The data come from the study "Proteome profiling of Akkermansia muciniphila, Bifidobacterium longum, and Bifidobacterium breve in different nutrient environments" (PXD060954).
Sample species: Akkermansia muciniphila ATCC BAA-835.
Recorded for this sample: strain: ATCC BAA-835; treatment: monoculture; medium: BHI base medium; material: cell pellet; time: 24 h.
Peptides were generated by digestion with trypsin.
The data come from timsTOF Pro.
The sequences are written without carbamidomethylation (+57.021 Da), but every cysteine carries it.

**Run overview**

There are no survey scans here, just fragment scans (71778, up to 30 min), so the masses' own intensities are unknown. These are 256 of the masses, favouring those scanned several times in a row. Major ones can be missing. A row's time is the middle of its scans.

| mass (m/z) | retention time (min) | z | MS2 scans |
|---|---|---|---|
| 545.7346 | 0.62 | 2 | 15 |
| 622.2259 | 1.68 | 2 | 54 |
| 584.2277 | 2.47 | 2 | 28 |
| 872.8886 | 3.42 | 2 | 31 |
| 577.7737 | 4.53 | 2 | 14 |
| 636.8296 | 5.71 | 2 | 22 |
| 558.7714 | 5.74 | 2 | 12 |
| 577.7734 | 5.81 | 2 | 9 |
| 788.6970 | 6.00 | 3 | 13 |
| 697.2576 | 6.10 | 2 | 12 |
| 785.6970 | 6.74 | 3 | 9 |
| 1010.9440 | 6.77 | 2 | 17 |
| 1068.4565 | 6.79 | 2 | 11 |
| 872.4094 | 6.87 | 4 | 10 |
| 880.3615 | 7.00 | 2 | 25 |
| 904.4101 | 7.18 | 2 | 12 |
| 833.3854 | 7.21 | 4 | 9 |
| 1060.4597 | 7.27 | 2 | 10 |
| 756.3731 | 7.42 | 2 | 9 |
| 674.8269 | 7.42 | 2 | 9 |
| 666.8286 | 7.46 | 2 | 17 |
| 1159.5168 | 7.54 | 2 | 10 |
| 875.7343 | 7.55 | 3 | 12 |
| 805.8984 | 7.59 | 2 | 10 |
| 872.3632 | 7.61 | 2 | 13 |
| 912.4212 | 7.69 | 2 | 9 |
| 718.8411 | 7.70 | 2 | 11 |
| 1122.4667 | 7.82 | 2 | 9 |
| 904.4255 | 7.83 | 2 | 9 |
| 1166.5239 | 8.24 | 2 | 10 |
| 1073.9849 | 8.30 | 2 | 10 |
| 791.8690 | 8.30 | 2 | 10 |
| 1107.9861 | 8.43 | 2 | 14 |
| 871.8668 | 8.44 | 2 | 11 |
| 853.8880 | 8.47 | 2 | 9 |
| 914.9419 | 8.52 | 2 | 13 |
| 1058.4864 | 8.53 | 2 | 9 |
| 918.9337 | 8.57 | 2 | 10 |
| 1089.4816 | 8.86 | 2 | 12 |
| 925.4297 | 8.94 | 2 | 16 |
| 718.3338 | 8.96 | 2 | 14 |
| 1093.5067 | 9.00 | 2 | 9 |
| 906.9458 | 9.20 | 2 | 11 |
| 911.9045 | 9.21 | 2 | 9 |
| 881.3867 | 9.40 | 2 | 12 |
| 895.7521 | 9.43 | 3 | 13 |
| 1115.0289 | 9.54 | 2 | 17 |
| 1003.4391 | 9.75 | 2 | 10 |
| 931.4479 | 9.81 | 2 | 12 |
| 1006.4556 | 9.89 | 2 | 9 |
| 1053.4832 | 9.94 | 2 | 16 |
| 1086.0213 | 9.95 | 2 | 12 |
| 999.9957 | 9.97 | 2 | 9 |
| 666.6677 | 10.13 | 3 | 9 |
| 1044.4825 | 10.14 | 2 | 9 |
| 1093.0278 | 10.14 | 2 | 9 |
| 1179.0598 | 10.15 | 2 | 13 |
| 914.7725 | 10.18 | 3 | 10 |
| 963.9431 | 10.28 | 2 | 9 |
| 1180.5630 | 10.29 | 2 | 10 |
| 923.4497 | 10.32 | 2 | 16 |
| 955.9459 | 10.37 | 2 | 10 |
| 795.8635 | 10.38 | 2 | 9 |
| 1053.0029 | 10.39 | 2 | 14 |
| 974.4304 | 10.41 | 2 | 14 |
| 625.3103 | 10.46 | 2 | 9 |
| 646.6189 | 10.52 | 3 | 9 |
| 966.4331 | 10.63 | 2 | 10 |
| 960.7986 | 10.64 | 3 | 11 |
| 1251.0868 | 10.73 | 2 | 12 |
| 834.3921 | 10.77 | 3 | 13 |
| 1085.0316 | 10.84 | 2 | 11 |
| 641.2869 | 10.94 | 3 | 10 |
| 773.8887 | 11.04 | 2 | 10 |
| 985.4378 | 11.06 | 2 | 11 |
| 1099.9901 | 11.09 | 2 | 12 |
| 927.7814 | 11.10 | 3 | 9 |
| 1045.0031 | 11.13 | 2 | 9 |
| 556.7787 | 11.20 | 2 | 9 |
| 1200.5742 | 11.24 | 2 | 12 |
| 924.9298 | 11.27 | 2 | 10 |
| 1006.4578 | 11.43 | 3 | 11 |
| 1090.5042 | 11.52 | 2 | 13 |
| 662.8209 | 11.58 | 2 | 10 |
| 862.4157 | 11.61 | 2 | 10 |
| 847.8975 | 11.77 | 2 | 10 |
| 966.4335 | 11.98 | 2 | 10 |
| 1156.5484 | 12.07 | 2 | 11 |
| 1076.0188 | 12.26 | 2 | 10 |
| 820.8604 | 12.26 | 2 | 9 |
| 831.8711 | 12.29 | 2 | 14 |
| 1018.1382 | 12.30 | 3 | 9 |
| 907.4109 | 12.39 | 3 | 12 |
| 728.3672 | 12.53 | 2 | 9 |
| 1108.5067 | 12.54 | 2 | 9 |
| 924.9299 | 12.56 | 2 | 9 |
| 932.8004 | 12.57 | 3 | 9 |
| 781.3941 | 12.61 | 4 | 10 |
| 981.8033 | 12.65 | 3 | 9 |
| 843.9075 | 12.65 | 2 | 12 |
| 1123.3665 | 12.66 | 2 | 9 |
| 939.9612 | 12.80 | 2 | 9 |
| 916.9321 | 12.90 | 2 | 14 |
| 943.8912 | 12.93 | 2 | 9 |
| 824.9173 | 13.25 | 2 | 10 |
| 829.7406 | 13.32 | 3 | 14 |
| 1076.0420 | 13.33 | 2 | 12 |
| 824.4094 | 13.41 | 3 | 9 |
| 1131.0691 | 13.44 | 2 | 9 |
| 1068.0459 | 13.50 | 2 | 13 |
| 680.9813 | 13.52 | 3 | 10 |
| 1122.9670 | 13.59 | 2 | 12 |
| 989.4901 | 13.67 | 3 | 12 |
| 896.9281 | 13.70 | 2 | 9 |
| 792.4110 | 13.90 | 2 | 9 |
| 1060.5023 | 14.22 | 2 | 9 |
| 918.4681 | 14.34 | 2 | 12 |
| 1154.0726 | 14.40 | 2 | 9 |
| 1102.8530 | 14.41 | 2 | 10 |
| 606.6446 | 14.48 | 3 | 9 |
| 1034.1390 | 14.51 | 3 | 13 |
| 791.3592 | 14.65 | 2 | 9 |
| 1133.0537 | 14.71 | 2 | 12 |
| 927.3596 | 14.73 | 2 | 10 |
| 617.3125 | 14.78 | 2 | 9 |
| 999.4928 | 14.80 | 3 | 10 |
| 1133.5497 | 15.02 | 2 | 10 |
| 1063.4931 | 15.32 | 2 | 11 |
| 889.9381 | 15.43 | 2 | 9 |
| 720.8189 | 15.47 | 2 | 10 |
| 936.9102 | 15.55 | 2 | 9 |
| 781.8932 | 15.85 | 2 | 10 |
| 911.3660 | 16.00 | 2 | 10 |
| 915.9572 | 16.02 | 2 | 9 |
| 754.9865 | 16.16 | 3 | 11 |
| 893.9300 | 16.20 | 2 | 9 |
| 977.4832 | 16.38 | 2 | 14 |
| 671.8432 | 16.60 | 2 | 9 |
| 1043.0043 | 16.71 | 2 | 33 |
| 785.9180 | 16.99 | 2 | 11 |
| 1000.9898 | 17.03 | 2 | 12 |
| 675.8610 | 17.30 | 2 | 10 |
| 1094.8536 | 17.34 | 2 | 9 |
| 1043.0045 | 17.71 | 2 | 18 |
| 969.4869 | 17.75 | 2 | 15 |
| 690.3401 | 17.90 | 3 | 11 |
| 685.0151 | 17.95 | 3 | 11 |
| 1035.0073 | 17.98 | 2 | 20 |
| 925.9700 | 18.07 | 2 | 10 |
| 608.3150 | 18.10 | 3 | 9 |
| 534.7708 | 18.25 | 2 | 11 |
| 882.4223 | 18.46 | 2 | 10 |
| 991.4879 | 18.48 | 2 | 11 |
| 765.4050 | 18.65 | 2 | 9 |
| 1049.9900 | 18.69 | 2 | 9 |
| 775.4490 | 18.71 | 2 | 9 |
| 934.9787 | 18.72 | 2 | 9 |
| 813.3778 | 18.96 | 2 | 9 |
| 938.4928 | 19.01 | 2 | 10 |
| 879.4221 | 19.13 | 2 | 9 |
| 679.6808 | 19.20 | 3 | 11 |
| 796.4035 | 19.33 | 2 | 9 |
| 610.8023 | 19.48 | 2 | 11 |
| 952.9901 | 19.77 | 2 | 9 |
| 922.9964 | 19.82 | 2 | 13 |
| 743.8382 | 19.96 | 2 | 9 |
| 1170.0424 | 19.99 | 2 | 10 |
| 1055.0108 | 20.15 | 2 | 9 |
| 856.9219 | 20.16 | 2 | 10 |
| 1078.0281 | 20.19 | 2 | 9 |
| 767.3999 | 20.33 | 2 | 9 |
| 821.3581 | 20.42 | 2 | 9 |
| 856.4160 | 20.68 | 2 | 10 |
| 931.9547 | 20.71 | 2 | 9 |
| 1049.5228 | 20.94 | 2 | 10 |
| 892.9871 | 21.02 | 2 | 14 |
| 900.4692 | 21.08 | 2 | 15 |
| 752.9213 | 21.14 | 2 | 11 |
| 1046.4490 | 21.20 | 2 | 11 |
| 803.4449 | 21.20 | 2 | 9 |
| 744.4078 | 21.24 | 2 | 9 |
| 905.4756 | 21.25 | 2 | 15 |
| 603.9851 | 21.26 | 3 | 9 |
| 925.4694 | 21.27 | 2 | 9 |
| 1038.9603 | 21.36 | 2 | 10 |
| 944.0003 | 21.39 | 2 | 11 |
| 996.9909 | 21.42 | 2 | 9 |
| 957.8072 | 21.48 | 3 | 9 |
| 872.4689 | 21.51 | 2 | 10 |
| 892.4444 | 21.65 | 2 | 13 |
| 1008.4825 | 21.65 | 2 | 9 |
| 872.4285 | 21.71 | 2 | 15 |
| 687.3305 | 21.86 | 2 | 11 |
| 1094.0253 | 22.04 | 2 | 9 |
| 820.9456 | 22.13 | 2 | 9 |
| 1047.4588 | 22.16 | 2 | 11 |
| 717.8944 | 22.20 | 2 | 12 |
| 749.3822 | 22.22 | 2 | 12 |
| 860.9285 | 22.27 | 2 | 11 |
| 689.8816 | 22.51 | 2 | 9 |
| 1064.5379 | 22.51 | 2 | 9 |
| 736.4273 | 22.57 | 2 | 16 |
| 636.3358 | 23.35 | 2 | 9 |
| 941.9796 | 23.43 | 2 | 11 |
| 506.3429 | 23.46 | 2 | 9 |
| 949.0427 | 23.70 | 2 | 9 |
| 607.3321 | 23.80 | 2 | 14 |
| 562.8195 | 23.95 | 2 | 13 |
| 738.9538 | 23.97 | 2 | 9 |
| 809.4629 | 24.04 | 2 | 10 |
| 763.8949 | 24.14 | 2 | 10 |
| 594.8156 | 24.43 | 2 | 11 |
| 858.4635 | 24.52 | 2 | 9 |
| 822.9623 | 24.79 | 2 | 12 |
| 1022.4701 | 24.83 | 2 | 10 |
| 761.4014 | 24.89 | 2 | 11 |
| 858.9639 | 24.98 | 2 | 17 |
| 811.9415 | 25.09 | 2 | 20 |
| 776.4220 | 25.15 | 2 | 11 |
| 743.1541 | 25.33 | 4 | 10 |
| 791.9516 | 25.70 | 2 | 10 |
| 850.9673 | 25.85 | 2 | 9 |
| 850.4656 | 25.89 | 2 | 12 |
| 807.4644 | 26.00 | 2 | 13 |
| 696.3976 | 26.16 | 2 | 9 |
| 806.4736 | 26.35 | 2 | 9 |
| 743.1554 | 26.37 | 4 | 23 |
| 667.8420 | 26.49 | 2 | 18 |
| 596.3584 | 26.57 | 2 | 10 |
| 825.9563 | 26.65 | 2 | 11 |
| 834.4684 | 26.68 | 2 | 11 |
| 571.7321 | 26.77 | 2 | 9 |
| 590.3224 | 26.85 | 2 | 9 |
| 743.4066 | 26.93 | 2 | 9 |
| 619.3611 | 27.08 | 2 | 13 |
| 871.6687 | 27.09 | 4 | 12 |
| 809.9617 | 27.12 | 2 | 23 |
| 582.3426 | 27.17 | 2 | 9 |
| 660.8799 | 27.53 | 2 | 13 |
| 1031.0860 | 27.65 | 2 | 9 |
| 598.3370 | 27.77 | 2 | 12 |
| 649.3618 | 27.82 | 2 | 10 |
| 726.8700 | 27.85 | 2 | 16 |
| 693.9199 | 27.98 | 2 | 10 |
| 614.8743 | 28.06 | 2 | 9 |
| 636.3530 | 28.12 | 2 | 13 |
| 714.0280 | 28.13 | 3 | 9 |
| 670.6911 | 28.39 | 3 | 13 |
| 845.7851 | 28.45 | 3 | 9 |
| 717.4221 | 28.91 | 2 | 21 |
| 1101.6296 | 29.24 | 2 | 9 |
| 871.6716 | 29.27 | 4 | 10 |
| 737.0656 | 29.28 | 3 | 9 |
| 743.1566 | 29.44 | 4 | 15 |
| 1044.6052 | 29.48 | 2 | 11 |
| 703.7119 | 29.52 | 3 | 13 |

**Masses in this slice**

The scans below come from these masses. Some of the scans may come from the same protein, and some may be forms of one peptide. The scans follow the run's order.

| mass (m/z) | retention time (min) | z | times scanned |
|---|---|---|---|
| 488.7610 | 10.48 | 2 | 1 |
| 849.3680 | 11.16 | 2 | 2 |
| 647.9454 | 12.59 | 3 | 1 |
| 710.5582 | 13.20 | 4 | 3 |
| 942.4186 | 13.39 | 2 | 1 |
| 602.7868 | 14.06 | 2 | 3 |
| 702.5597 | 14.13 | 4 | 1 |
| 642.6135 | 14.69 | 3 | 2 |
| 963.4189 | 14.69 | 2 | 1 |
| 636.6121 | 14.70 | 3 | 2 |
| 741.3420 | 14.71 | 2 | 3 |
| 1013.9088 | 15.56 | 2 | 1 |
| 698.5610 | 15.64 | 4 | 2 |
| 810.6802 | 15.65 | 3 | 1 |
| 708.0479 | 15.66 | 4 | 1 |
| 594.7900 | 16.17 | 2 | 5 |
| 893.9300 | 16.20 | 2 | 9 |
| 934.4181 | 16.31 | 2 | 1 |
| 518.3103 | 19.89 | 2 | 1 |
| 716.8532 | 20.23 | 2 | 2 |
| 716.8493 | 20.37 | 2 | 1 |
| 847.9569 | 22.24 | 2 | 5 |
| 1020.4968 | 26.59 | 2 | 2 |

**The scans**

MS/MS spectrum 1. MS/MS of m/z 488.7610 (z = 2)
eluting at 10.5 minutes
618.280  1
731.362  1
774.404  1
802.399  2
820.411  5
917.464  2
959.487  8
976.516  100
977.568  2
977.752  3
Peak assignments:
* 618.280 = b(5)
* 731.362 = b(6)
* 774.404 = a(7)
* 802.399 = b(7)
* 820.411 = y(7)
* 976.516 = precursor
Proposed peptides:
- RPGCFLAR (0.90)

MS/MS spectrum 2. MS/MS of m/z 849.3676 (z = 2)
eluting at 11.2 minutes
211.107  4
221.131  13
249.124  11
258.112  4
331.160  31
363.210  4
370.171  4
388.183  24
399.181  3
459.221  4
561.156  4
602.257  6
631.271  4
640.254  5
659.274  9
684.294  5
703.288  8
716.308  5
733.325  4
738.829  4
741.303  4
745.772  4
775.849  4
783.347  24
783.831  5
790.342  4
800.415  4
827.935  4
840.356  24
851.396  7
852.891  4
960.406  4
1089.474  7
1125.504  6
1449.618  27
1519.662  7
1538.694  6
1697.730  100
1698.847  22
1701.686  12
Peak assignments:
* 221.131 = a(2)
* 249.124 = b(2)
* 331.160 = y(3)
* 370.171 = y(4)-18
* 388.183 = y(4)
* 459.221 = y(5)
* 684.294 = b(12)^2
* 703.288 = y(7)
* 716.308 = y(13)-18^2
* 783.347 = b(14)^2
* 790.342 = y(14)-17^2
* 840.356 = precursor-18^2
* 1089.474 = y(10)
* 1449.618 = y(13)
* 1697.730 = precursor
Proposed peptides:
- TFICSEKEEDAGPTN (0.99)

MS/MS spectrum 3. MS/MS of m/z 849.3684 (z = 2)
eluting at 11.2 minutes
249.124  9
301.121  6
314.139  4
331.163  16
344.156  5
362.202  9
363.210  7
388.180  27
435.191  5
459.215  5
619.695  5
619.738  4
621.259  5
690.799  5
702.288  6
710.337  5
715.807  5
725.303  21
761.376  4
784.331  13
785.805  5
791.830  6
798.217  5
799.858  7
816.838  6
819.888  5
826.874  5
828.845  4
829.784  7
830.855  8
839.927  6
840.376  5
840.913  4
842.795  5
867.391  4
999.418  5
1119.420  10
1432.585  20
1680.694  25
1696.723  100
Same precursor as scan 2 and at about the same time. Shared peaks include that scan's b(2), y(3), y(4) and y(5).
Peak assignments:
* 249.124 = b(2)
* 314.139 = y(3)-17
* 331.163 = y(3)
* 362.202 = b(3)
* 388.180 = y(4)
* 459.215 = y(5)
* 725.303 = y(13)^2
* 840.376 = precursor-18^2
* 1432.585 = y(13)-17
Proposed peptides:
- TFICSEKEEDAGPTN (0.75)

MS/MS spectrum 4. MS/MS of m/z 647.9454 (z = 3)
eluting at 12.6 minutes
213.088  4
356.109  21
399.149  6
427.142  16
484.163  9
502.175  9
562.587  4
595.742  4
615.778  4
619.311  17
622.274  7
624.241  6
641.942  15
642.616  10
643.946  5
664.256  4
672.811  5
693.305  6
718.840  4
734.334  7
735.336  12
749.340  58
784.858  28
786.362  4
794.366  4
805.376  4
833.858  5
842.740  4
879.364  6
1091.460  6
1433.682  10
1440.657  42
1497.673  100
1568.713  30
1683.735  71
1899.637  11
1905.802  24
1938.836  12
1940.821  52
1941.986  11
Peak assignments:
* 213.088 = int(DP)
* 356.109 = b(3)-18
* 427.142 = b(4)-18
* 484.163 = b(5)-18
* 502.175 = b(5)
* 595.742 = b(11)-18^2
* 619.311 = y(5)
* 641.942 = precursor-18^3
* 734.334 = y(6)
* 749.340 = y(13)^2
* 784.858 = y(14)^2
* 805.376 = y(7)
* 833.858 = y(15)-17^2
* 1433.682 = y(13)-64
* 1440.657 = y(12)
* 1497.673 = y(13)
* 1568.713 = y(14)
* 1683.735 = y(15)
Proposed peptides:
- EEDAGPTNHWADPVEM(ox)K (0.90)

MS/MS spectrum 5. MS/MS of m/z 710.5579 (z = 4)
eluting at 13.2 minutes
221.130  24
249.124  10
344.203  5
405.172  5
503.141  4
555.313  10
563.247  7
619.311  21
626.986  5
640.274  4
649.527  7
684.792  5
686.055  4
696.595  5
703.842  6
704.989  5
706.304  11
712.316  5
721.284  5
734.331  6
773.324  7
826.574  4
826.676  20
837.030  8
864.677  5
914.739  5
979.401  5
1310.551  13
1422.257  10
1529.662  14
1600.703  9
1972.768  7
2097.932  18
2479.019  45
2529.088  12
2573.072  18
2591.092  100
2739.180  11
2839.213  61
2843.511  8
Peak assignments:
* 221.130 = a(2)
* 249.124 = b(2)
* 405.172 = y(3)-18
* 555.313 = y(5)-64
* 619.311 = y(5)
* 706.304 = precursor-17^4
* 734.331 = y(6)
* 773.324 = b(20)^3
* 826.676 = y(21)^3
* 1310.551 = b(11)
* 1529.662 = y(13)
* 1600.703 = y(14)
* 2573.072 = y(22)-18
* 2591.092 = y(22)
* 2839.213 = precursor
Proposed peptides:
- TFICSEKEEDAGPTNHW(diox)ADPVEM(ox)K (0.35)

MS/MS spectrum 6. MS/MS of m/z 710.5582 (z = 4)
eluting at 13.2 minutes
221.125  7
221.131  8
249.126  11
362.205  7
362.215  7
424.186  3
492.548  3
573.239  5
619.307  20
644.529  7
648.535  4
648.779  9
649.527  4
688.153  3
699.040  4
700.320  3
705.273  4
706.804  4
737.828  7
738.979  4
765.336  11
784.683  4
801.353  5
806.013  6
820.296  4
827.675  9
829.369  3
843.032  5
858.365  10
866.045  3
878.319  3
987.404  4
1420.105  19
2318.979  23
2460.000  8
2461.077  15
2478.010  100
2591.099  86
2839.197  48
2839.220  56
Peak assignments:
* 221.131 = a(2)
* 249.126 = b(2)
* 362.205 = b(3)
* 619.307 = y(5)
* 765.336 = y(13)^2
* 858.365 = y(15)^2
* 987.404 = y(17)^2
* 1420.105 = precursor^2
* 2460.000 = y(21)-18
* 2478.010 = y(21)
* 2591.099 = y(22)
* 2839.197 = precursor
Proposed peptides:
- TFICSEKEEDAGPTNHW(diox)ADPVEM(ox)K (0.35)

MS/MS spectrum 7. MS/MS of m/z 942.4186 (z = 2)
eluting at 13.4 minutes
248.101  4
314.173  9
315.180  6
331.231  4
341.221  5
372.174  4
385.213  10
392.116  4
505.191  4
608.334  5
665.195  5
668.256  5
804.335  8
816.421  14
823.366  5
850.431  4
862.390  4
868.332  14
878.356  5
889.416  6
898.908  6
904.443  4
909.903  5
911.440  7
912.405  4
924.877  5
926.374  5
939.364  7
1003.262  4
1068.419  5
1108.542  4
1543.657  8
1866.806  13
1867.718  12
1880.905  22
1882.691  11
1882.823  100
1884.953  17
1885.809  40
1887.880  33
Peak assignments:
* 668.256 = b(5)
* 804.335 = y(15)^2
* 816.421 = y(8)
* 868.332 = b(7)
* 939.364 = b(8)
* 1068.419 = b(9)
Proposed peptides:
- YLDM(ox)EAEAEPISTDAGR (0.90)

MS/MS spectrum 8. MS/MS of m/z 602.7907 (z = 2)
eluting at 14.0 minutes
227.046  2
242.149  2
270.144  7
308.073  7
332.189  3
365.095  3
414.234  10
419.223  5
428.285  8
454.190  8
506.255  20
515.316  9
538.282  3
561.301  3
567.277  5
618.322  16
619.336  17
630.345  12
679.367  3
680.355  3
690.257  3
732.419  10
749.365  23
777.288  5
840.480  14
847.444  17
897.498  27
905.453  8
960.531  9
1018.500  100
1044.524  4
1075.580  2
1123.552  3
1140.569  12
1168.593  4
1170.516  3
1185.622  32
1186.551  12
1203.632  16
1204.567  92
Peak assignments:
* 308.073 = b(2)
* 365.095 = b(3)
* 428.285 = y(4)
* 515.316 = y(5)
* 630.345 = y(6)
* 690.257 = b(6)
* 777.288 = b(7)
* 840.480 = y(8)
* 897.498 = y(9)
* 1044.524 = y(10)
* 1204.567 = precursor
Proposed peptides:
- CM(ox)GPLDSPLAK (0.90)

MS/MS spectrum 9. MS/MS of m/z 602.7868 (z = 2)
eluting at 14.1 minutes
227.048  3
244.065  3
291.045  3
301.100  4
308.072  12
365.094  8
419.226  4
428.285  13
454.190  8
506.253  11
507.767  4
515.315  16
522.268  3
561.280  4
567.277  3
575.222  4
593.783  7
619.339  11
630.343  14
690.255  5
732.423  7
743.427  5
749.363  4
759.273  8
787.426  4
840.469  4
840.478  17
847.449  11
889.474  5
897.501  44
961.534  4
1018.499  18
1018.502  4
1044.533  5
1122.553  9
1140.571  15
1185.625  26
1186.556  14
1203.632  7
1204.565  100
Same precursor as scan 8 and at about the same time. Recurring here: scan 8's b(3), b(6), y(4), y(5), y(6), y(8), y(9) and y(10).
Peak assignments:
* 308.072 = b(2)
* 365.094 = b(3)
* 428.285 = y(4)
* 515.315 = y(5)
* 593.783 = precursor-18^2
* 630.343 = y(6)
* 690.255 = b(6)
* 743.427 = y(7)
* 759.273 = b(7)-18
* 840.478 = y(8)
* 897.501 = y(9)
* 1044.533 = y(10)
* 1204.565 = precursor
Proposed peptides:
- CM(ox)GPLDSPLAK (0.99)

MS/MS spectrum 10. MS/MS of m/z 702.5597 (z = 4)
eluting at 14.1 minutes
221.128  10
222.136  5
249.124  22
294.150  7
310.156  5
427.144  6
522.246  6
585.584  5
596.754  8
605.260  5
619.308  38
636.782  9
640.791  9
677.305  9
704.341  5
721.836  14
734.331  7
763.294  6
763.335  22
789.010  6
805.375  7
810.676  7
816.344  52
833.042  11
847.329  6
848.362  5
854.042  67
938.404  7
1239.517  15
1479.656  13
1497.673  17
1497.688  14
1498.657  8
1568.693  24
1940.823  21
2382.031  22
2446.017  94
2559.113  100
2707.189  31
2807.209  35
Compared with scan 4, the neutral mass is about 865.40 Da heavier. The peaks in common include scan 4's y(5), y(6), y(7), y(13) and y(14).
Peak assignments:
* 221.128 = a(2)
* 249.124 = b(2)
* 294.150 = y(2)
* 310.156 = y(5)^2
* 522.246 = b(4)
* 619.308 = y(5)
* 734.331 = y(6)
* 805.375 = y(7)
* 1239.517 = b(10)
* 1479.656 = y(13)-18
* 1497.673 = y(13)
* 1568.693 = y(14)
* 2382.031 = y(21)-64
* 2446.017 = y(21)
* 2559.113 = y(22)
* 2807.209 = precursor
Proposed peptides:
- TFICSEKEEDAGPTNHWADPVEM(ox)K (0.90)

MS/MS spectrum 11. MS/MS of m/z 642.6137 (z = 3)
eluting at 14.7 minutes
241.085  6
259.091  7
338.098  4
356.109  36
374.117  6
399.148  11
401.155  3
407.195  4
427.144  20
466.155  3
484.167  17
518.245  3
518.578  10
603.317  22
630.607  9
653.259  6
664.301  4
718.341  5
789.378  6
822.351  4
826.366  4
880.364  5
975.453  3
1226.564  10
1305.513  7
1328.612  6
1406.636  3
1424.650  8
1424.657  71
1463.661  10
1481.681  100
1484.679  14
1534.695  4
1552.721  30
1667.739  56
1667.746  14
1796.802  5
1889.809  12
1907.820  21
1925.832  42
Against scan 4, this peptide measures about 16.00 Da lighter. Moved by the same mass: that scan's y(5) to 603.317, y(6) to 718.341, y(7) to 789.378, y(12) to 1424.657, y(13) to 1481.681.
Peak assignments:
* 241.085 = b(2)-18
* 259.091 = b(2)
* 356.109 = b(3)-18
* 374.117 = b(3)
* 407.195 = y(3)
* 427.144 = b(4)-18
* 484.167 = b(5)-18
* 518.245 = y(14)^3
* 603.317 = y(5)
* 653.259 = b(12)-18^2
* 664.301 = y(11)^2
* 718.341 = y(6)
* 789.378 = y(7)
* 975.453 = y(8)
* 1226.564 = y(10)
* 1305.513 = b(12)-18
* 1406.636 = y(12)-18
* 1424.657 = y(12)
* 1463.661 = y(13)-18
* 1481.681 = y(13)
* 1534.695 = y(14)-18
* 1552.721 = y(14)
* 1667.746 = y(15)
* 1796.802 = y(16)
* 1925.832 = precursor
Proposed peptides:
- EEDAGPTNHWADPVEMK (0.99)

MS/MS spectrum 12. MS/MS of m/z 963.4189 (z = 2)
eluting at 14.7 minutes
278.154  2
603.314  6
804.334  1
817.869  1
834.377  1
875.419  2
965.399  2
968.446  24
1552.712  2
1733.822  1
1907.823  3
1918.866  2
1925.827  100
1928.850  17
Peak assignments:
* 278.154 = y(2)
* 603.314 = y(5)
* 834.377 = y(15)^2
* 1552.712 = y(14)
* 1925.827 = precursor
Proposed peptides:
- EEDAGPTNHWADPVEMK (0.90)

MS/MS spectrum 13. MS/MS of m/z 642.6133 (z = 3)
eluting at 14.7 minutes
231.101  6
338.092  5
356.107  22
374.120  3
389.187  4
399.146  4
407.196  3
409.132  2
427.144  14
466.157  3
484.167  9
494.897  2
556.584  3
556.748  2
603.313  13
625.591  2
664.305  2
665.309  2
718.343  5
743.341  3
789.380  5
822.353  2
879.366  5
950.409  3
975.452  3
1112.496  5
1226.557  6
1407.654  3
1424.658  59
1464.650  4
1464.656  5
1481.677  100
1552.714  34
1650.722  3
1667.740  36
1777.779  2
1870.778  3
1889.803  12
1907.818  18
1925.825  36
The same precursor as scan 11 and at about the same time. Shared peaks include that scan's y(7), y(8), y(10), y(11)^2, y(12), y(13), y(14) and y(15).
Peak assignments:
* 356.107 = b(3)-18
* 374.120 = b(3)
* 389.187 = y(3)-18
* 407.196 = y(3)
* 427.144 = b(4)-18
* 484.167 = b(5)-18
* 556.584 = y(15)^3
* 603.313 = y(5)
* 664.305 = y(11)^2
* 718.343 = y(6)
* 789.380 = y(7)
* 975.452 = y(8)
* 1226.557 = y(10)
* 1424.658 = y(12)
* 1464.656 = y(13)-17
* 1481.677 = y(13)
* 1552.714 = y(14)
* 1650.722 = y(15)-17
* 1667.740 = y(15)
* 1925.825 = precursor
Proposed peptides:
- EEDAGPTNHWADPVEMK (0.99)

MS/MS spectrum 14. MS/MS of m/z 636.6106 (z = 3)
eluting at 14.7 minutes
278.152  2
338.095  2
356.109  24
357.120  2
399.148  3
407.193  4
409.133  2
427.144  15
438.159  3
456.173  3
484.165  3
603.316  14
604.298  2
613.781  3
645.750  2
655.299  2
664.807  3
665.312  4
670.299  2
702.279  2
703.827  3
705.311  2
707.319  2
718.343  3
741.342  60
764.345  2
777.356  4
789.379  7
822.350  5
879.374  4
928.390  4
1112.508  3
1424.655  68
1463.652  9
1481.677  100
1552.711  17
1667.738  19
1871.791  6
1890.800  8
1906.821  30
Relative to scan 13, the neutral mass is about 18.01 Da lighter. Recurring here: scan 13's y(3), y(5), y(6), y(7), y(12), y(13), y(14) and y(15). Shifted by that mass: that scan's b(3) to 356.109.
Peak assignments:
* 278.152 = y(2)
* 338.095 = b(3)-18
* 356.109 = b(3)
* 399.148 = a(4)
* 407.193 = y(3)
* 409.133 = b(4)-18
* 427.144 = b(4)
* 456.173 = a(5)
* 484.165 = b(5)
* 603.316 = y(5)
* 613.781 = y(10)^2
* 655.299 = y(11)-18^2
* 703.827 = y(12)-18^2
* 707.319 = int(PTNHWA)
* 718.343 = y(6)
* 741.342 = y(13)^2
* 789.379 = y(7)
* 1112.508 = y(9)
* 1424.655 = y(12)
* 1481.677 = y(13)
* 1552.711 = y(14)
* 1667.738 = y(15)
Proposed peptides:
- (pyro)-EEDAGPTNHWADPVEMK (0.70)

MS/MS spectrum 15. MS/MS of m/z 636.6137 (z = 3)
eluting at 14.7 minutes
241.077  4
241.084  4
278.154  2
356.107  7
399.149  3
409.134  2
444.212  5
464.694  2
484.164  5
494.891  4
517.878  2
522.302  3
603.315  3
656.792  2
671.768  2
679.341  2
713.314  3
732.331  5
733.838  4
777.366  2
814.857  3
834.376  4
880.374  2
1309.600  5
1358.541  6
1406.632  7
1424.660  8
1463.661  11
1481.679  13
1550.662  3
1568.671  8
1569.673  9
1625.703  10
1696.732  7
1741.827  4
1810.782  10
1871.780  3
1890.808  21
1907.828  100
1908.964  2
Peak assignments:
* 241.084 = b(2)
* 278.154 = y(2)
* 356.107 = b(3)
* 409.134 = b(4)-18
* 484.164 = b(5)
* 603.315 = y(5)
* 732.331 = y(13)-18^2
* 834.376 = y(15)^2
* 1309.600 = y(11)-18
* 1406.632 = y(12)-18
* 1424.660 = y(12)
* 1463.661 = y(13)-18
* 1481.679 = y(13)
* 1907.828 = precursor
Proposed peptides:
- (pyro)-EEDAGPTNHWADPVEMK (0.40)

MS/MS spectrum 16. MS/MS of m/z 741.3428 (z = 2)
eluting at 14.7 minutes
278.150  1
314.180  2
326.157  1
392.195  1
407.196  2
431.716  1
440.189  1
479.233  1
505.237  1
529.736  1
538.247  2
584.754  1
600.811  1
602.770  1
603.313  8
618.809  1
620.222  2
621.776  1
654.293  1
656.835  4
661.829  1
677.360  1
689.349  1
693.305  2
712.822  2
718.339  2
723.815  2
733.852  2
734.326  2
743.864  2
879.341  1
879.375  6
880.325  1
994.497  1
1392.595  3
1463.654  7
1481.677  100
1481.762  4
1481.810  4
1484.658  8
Against scan 13, the neutral mass is about 444.15 Da lighter. Recurring here: scan 13's y(3), y(5) and y(6).
Peak assignments:
* 278.150 = y(2)
* 407.196 = y(3)
* 440.189 = b(8)^2
* 529.736 = b(10)-17^2
* 538.247 = b(10)^2
* 602.770 = b(11)^2
* 603.313 = y(5)
* 693.305 = b(6)
* 712.822 = y(12)^2
* 718.339 = y(6)
* 879.375 = b(8)
* 1481.677 = precursor
Proposed peptides:
- GPTNHWADPVEMK (0.99)

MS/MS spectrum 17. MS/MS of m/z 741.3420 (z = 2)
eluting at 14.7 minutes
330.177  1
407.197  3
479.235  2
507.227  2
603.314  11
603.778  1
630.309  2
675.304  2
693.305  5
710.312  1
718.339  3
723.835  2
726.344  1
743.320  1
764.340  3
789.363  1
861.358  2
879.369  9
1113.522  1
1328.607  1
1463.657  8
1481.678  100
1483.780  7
Same precursor as scan 16 and at about the same time. Recurring here: that scan's b(6), b(8), y(3), y(5) and y(6).
Peak assignments:
* 407.197 = y(3)
* 479.235 = a(5)
* 507.227 = b(5)
* 603.314 = y(5)
* 693.305 = b(6)
* 718.339 = y(6)
* 764.340 = b(7)
* 861.358 = b(8)-18
* 879.369 = b(8)
* 1481.678 = precursor
Proposed peptides:
- GPTNHWADPVEMK (0.90)

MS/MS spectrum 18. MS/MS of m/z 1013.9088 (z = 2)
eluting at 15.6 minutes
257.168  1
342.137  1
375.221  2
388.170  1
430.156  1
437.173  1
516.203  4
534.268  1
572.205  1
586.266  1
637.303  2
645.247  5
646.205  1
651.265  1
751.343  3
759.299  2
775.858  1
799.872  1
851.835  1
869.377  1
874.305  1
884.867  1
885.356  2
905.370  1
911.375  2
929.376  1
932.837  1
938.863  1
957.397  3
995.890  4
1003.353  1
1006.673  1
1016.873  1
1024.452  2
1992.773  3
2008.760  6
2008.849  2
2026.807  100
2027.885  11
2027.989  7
Peak assignments:
* 375.221 = y(3)
* 516.203 = b(5)
* 637.303 = y(5)
* 645.247 = b(6)
* 751.343 = y(6)
* 759.299 = b(7)
* 874.305 = b(8)
* 884.867 = y(14)^2
* 911.375 = y(7)
* 1003.353 = b(9)
* 1024.452 = y(8)
* 2026.807 = precursor
Proposed peptides:
- NGSQEENDELCNMMVEK (0.90)

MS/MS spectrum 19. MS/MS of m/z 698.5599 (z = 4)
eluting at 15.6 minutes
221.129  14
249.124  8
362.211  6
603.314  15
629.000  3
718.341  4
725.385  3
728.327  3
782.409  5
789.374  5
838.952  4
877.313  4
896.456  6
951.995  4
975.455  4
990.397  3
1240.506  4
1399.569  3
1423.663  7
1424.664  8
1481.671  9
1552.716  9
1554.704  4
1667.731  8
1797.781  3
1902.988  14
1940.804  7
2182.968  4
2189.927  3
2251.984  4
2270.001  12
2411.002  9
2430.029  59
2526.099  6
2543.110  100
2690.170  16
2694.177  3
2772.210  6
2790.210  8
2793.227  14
Compared with scan 10, this peptide measures about 16.00 Da lighter. The peaks in common include scan 10's b(2). Moved by the same mass: that scan's y(5) to 603.314, y(6) to 718.341, y(7) to 789.374, y(13) to 1481.671, y(14) to 1552.716.
Peak assignments:
* 221.129 = a(2)
* 249.124 = b(2)
* 362.211 = b(3)
* 603.314 = y(5)
* 718.341 = y(6)
* 728.327 = y(19)^3
* 789.374 = y(7)
* 975.455 = y(8)
* 1424.664 = y(12)
* 1481.671 = y(13)
* 1552.716 = y(14)
* 1667.731 = y(15)
* 2182.968 = y(19)
* 2251.984 = y(20)-18
* 2270.001 = y(20)
* 2430.029 = y(21)
* 2526.099 = y(22)-17
* 2543.110 = y(22)
* 2690.170 = y(23)
Proposed peptides:
- TFICSEKEEDAGPTNHWADPVEMK (0.99)

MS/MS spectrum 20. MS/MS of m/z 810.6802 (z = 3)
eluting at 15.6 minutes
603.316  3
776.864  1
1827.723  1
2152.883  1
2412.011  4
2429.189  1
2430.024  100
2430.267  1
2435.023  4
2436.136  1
Peak assignments:
* 603.316 = y(5)
* 776.864 = y(14)^2
* 1827.723 = b(16)
* 2152.883 = b(19)
* 2430.024 = precursor
Proposed peptides:
- CSEKEEDAGPTNHWADPVEMK (0.60)

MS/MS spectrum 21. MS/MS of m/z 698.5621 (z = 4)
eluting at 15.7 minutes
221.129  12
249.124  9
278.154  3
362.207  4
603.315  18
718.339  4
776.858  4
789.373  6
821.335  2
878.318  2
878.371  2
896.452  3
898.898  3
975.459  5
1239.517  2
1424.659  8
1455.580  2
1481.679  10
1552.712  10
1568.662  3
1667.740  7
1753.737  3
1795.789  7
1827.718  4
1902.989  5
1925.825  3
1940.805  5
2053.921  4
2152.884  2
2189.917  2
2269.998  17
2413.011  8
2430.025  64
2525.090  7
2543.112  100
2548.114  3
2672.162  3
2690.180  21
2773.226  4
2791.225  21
The same precursor as scan 19 and at about the same time. The peaks in common include that scan's y(12), y(13), y(14), y(15), y(20), y(21), y(22) and y(23).
Peak assignments:
* 221.129 = a(2)
* 249.124 = b(2)
* 278.154 = y(2)
* 362.207 = b(3)
* 603.315 = y(5)
* 718.339 = y(6)
* 776.858 = y(14)^2
* 789.373 = y(7)
* 898.898 = y(16)^2
* 975.459 = y(8)
* 1239.517 = b(10)
* 1424.659 = y(12)
* 1481.679 = y(13)
* 1552.712 = y(14)
* 1667.740 = y(15)
* 1925.825 = y(17)
* 2053.921 = y(18)
* 2269.998 = y(20)
* 2413.011 = y(21)-17
* 2430.025 = y(21)
* 2525.090 = y(22)-18
* 2543.112 = y(22)
* 2672.162 = y(23)-18
* 2690.180 = y(23)
* 2791.225 = precursor
Proposed peptides:
- TFICSEKEEDAGPTNHWADPVEMK (0.99)

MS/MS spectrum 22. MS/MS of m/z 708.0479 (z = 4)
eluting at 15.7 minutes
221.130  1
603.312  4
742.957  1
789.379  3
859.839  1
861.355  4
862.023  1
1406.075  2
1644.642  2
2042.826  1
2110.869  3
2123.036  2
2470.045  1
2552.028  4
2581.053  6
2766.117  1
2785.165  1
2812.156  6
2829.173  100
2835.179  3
Peak assignments:
* 221.130 = a(2)
* 603.312 = y(5)
* 742.957 = b(19)^3
* 789.379 = y(7)
* 2552.028 = b(22)
* 2581.053 = y(22)
* 2829.173 = precursor
Proposed peptides:
- TFICSEKEEDAGPTNHWADPVEMK with a calcium ion in place of two protons (+37.947 Da) (unlocalised) (0.40)

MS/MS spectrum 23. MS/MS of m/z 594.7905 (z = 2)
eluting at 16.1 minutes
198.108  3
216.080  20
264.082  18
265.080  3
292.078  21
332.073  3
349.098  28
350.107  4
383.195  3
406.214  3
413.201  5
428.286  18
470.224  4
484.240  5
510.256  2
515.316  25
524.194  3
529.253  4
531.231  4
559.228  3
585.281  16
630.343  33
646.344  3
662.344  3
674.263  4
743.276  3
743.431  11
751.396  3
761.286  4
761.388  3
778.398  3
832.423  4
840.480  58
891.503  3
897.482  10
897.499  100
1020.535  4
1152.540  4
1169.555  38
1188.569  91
Relative to scan 9, this peptide measures about 15.99 Da lighter. Recurring here: that scan's y(4), y(5), y(6), y(7), y(8) and y(9). Shifted by that mass: that scan's b(2) to 292.078, b(3) to 349.098, b(6) to 674.263.
Peak assignments:
* 264.082 = a(2)
* 292.078 = b(2)
* 349.098 = b(3)
* 413.201 = int(PLDS)
* 428.286 = y(4)
* 510.256 = int(PLDSP)
* 515.316 = y(5)
* 559.228 = b(5)
* 630.343 = y(6)
* 674.263 = b(6)
* 743.276 = b(7)-18
* 743.431 = y(7)
* 761.286 = b(7)
* 840.480 = y(8)
* 897.499 = y(9)
* 1188.569 = precursor
Proposed peptides:
- CMGPLDSPLAK (0.99)

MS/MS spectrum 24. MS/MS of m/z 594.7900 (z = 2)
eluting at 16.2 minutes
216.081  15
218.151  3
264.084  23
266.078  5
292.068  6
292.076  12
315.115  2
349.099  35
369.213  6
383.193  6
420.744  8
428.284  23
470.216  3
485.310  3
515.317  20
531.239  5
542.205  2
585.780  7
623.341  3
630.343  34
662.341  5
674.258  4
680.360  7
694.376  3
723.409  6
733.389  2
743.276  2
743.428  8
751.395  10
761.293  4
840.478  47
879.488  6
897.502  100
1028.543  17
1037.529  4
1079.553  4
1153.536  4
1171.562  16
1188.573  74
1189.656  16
The same precursor as scan 23 and at about the same time. Shared peaks include that scan's b(6), b(7), y(4), y(5), y(6), y(7), y(8) and y(9).
Peak assignments:
* 218.151 = y(2)
* 264.084 = a(2)
* 292.076 = b(2)
* 349.099 = b(3)
* 369.213 = int(SPLA)
* 383.193 = int(GPLD)
* 420.744 = y(8)^2
* 428.284 = y(4)
* 515.317 = y(5)
* 585.780 = precursor-18^2
* 623.341 = int(PLDSPL)
* 630.343 = y(6)
* 674.258 = b(6)
* 743.276 = b(7)-18
* 743.428 = y(7)
* 761.293 = b(7)
* 840.478 = y(8)
* 879.488 = y(9)-18
* 897.502 = y(9)
* 1028.543 = y(10)
* 1188.573 = precursor
Proposed peptides:
- CMGPLDSPLAK (0.99)

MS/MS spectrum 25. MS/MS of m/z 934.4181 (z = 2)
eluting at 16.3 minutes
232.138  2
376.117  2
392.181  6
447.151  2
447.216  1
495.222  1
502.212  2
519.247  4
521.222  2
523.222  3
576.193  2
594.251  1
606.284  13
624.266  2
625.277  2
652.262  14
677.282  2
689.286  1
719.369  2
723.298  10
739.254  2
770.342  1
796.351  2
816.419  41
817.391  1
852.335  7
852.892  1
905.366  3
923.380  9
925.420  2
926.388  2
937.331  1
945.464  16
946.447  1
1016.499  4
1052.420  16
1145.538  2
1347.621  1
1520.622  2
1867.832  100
Against scan 7, the neutral mass is about 16.00 Da lighter. The peaks in common include that scan's y(8). Shifted by that mass, divided by the ion's charge: that scan's b(5) to 652.262, b(7) to 852.335, b(8) to 923.380, b(9) to 1052.420, y(15)^2 to 796.351.
Peak assignments:
* 232.138 = y(2)
* 376.117 = int(DME)
* 392.181 = b(3)
* 447.151 = int(DMEA)
* 495.222 = a(4)
* 519.247 = y(5)
* 523.222 = b(4)
* 606.284 = y(6)
* 624.266 = a(5)
* 652.262 = b(5)
* 719.369 = y(7)
* 723.298 = b(6)
* 796.351 = y(15)^2
* 816.419 = y(8)
* 852.335 = b(7)
* 852.892 = y(16)^2
* 905.366 = b(8)-18
* 923.380 = b(8)
* 925.420 = precursor-18^2
* 945.464 = y(9)
* 1016.499 = y(10)
* 1052.420 = b(9)
* 1145.538 = y(11)
* 1867.832 = precursor
Proposed peptides:
- YLDMEAEAEPISTDAGR (0.99)

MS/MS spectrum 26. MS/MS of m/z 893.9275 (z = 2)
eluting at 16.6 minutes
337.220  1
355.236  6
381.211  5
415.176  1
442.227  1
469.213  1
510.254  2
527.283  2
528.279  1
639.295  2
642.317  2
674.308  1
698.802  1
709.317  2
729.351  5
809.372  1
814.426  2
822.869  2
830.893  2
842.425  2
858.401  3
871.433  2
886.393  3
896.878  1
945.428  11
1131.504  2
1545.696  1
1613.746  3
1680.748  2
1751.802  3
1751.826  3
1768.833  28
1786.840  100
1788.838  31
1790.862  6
Peak assignments: no assignments
Proposed peptides: not identified
Several fragments fit a peptide of similar m/z: QLLGNESVSESNFYAK [z=2] - b(3) 355.236, y(3) 381.211, y(4) 528.279, y(7) 858.401, y(8) 945.428

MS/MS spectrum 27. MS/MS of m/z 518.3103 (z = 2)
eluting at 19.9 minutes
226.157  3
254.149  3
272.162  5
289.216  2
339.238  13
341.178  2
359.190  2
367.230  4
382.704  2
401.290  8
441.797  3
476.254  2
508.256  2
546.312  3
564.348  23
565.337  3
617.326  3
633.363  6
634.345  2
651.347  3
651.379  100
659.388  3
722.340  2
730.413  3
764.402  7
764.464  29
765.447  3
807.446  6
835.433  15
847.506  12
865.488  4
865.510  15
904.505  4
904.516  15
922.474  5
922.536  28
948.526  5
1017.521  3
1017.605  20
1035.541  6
Peak assignments:
* 254.149 = b(3)-18
* 272.162 = b(3)
* 359.190 = int(GTLS)
* 367.230 = b(4)-18
* 401.290 = y(3)
* 564.348 = y(4)
* 617.326 = b(6)-18
* 633.363 = y(5)-18
* 634.345 = y(5)-17
* 651.379 = y(5)
* 730.413 = b(7)-18
* 764.464 = y(6)
* 847.506 = y(7)-18
* 865.510 = y(7)
* 904.516 = y(8)-18
* 922.536 = y(8)
Proposed peptides:
- LGTLSYLIR (0.99)

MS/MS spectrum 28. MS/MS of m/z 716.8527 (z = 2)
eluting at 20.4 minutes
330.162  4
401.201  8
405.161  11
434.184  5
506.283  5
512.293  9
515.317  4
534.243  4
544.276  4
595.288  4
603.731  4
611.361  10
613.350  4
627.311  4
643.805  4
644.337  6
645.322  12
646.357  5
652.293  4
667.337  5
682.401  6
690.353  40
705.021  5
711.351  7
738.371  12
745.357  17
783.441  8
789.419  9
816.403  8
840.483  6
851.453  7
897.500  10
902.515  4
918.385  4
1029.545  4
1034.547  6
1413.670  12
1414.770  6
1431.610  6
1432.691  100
Compared with scan 23, the neutral mass is about 244.12 Da heavier. Recurring here: scan 23's y(5), y(8) and y(9). Shifted by that mass: that scan's b(6) to 918.385 (b(8) here).
Peak assignments:
* 405.161 = b(3)
* 515.317 = y(5)
* 840.483 = y(8)
* 897.500 = y(9)
* 918.385 = b(8)
* 1432.691 = precursor
Proposed peptides:
- PFCMGPLDSPLAK (0.70)

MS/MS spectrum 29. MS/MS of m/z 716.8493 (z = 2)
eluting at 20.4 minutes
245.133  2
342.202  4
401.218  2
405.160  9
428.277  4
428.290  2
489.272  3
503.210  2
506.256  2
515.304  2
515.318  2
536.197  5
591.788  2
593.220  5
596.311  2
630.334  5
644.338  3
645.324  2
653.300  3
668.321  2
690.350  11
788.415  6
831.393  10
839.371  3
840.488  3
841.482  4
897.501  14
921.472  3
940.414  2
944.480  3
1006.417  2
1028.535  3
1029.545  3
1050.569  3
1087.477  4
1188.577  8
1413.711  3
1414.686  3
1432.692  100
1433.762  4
Against scan 23, the neutral mass is about 244.12 Da heavier. Recurring here: scan 23's y(4), y(5), y(6), y(8) and y(9). Shifted by that mass: that scan's b(2) to 536.197 (b(4) here), b(3) to 593.220 (b(5) here).
Peak assignments:
* 245.133 = b(2)
* 405.160 = b(3)
* 428.290 = y(4)
* 506.256 = y(10)-17^2
* 515.318 = y(5)
* 536.197 = b(4)
* 593.220 = b(5)
* 630.334 = y(6)
* 668.321 = y(12)^2
* 840.488 = y(8)
* 897.501 = y(9)
* 1028.535 = y(10)
* 1029.545 = y(10) 13C
* 1188.577 = y(11)
* 1432.692 = precursor
Proposed peptides:
- PFCMGPLDSPLAK (0.99)

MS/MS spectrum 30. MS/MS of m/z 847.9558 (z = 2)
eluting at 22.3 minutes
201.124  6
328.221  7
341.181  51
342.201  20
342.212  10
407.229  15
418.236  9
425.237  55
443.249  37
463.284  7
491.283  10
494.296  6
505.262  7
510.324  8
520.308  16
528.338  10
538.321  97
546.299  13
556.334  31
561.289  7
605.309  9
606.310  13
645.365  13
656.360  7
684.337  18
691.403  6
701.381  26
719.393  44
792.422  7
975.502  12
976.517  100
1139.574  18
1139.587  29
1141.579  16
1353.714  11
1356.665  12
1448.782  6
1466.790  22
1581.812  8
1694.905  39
Peak assignments:
* 201.124 = a(2)
* 328.221 = int(LTI)
* 342.201 = b(3)
* 418.236 = y(4)
* 425.237 = b(4)-18
* 443.249 = b(4)
* 491.283 = int(LTIY)
* 528.338 = a(5)
* 538.321 = b(5)-18
* 546.299 = y(5)
* 556.334 = b(5)
* 561.289 = y(10)-18^2
* 645.365 = y(6)
* 691.403 = a(6)
* 701.381 = b(6)-18
* 719.393 = b(6)
* 792.422 = y(7)
* 976.517 = y(9)
* 1139.587 = y(10)
* 1353.714 = y(12)
* 1448.782 = y(13)-18
* 1466.790 = y(13)
* 1694.905 = precursor
Proposed peptides:
- EVLTIYPSFVQVGSR (0.99)

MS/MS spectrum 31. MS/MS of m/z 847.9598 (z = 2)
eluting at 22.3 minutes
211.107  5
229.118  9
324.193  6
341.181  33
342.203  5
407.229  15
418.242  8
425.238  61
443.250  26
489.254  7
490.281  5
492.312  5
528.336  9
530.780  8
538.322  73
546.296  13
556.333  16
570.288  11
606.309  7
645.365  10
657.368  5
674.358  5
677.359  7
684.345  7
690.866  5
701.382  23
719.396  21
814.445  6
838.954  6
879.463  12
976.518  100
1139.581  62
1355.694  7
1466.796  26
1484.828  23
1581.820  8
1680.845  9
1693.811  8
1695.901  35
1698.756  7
The same precursor as scan 30 and at about the same time. Recurring here: that scan's b(5), b(6), y(4), y(5), y(6), y(9), y(10) and y(13).
Peak assignments:
* 211.107 = b(2)-18
* 229.118 = b(2)
* 324.193 = b(3)-18
* 342.203 = b(3)
* 418.242 = y(4)
* 425.238 = b(4)-18
* 443.250 = b(4)
* 528.336 = a(5)
* 538.322 = b(5)-18
* 546.296 = y(5)
* 556.333 = b(5)
* 570.288 = y(10)^2
* 645.365 = y(6)
* 677.359 = y(12)^2
* 701.382 = b(6)-18
* 719.396 = b(6)
* 838.954 = precursor-18^2
* 879.463 = y(8)
* 976.518 = y(9)
* 1139.581 = y(10)
* 1466.796 = y(13)
Proposed peptides:
- EVLTIYPSFVQVGSR (0.99)

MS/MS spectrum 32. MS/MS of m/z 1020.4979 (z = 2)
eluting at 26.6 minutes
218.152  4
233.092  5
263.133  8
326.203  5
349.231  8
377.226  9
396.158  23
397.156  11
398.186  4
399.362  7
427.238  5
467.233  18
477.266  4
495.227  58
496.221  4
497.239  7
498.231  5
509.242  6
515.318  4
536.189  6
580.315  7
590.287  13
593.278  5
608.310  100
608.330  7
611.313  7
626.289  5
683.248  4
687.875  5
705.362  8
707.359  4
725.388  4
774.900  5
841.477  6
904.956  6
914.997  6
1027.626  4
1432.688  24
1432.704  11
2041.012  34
Peak assignments:
* 218.152 = y(2)
* 233.092 = b(2)
* 396.158 = b(3)
* 467.233 = a(4)
* 495.227 = b(4)
* 515.318 = y(5)
* 580.315 = a(5)
* 608.310 = b(5)
* 705.362 = b(6)
* 1432.704 = y(13)
Proposed peptides:
- TMYVIPFCMGPLDSPLAK (0.90)

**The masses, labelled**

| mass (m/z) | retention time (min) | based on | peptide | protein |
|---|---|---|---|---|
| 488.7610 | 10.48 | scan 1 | RPGCFLAR | pckG |
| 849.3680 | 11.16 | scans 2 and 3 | TFICSEKEEDAGPTN | pckG |
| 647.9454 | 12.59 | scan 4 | EEDAGPTNHWADPVEM(ox)K | pckG |
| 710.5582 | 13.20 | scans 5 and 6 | TFICSEKEEDAGPTNHW(diox)ADPVEM(ox)K (only a guess) | pckG, if the peptide is right |
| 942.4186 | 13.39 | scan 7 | YLDM(ox)EAEAEPISTDAGR | Putative ATP-binding protein (B2UMY3) |
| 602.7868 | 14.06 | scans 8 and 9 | CM(ox)GPLDSPLAK | pckG |
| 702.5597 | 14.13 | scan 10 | TFICSEKEEDAGPTNHWADPVEM(ox)K | pckG |
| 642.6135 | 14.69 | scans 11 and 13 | EEDAGPTNHWADPVEMK | pckG |
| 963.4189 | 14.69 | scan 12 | EEDAGPTNHWADPVEMK | pckG |
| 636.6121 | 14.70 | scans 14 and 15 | (pyro)-EEDAGPTNHWADPVEMK (uncertain) | pckG, if the peptide is right |
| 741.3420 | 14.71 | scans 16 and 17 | GPTNHWADPVEMK | pckG |
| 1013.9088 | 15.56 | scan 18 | NGSQEENDELCNMMVEK | pckG |
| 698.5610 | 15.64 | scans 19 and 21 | TFICSEKEEDAGPTNHWADPVEMK | pckG |
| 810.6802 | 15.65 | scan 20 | CSEKEEDAGPTNHWADPVEMK (uncertain) | pckG, if the peptide is right |
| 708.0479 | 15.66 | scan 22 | TFICSEKEEDAGPTNHWADPVEMK, carrying a calcium ion in place of two protons (+37.947 Da) at an undetermined site (only a guess) | pckG, if the peptide is right |
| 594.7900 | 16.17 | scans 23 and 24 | CMGPLDSPLAK | pckG |
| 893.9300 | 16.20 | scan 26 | unlabelled | - |
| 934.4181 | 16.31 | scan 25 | YLDMEAEAEPISTDAGR | Putative ATP-binding protein (B2UMY3) |
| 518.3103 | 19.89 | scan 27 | LGTLSYLIR | Putative ATP-binding protein (B2UMY3) |
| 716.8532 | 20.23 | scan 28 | PFCMGPLDSPLAK (uncertain) | pckG, if the peptide is right |
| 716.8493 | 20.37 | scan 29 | PFCMGPLDSPLAK | pckG |
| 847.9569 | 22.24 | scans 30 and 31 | EVLTIYPSFVQVGSR | Putative ATP-binding protein (B2UMY3) |
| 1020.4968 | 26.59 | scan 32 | TMYVIPFCMGPLDSPLAK | pckG |

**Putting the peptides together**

- Scans 1, 2, 4, 8, 9, 10, 11, 12, 13, 16, 17, 18, 19, 21, 23, 24, 29 and 32: 9 peptides of Phosphoenolpyruvate carboxykinase [GTP] (pckG, B2URF0). These scans cover residues 28-44, 55-62, 75-98 and 113-130 of its 608 residues. Scans 3, 5, 6, 14, 15, 20, 22 and 28 may belong here too.
- Scans 7, 25, 27, 30 and 31: 3 peptides of Putative ATP-binding protein (Amuc_0350, B2UMY3). These scans cover residues 146-160, 175-191 and 233-241 of its 358 residues.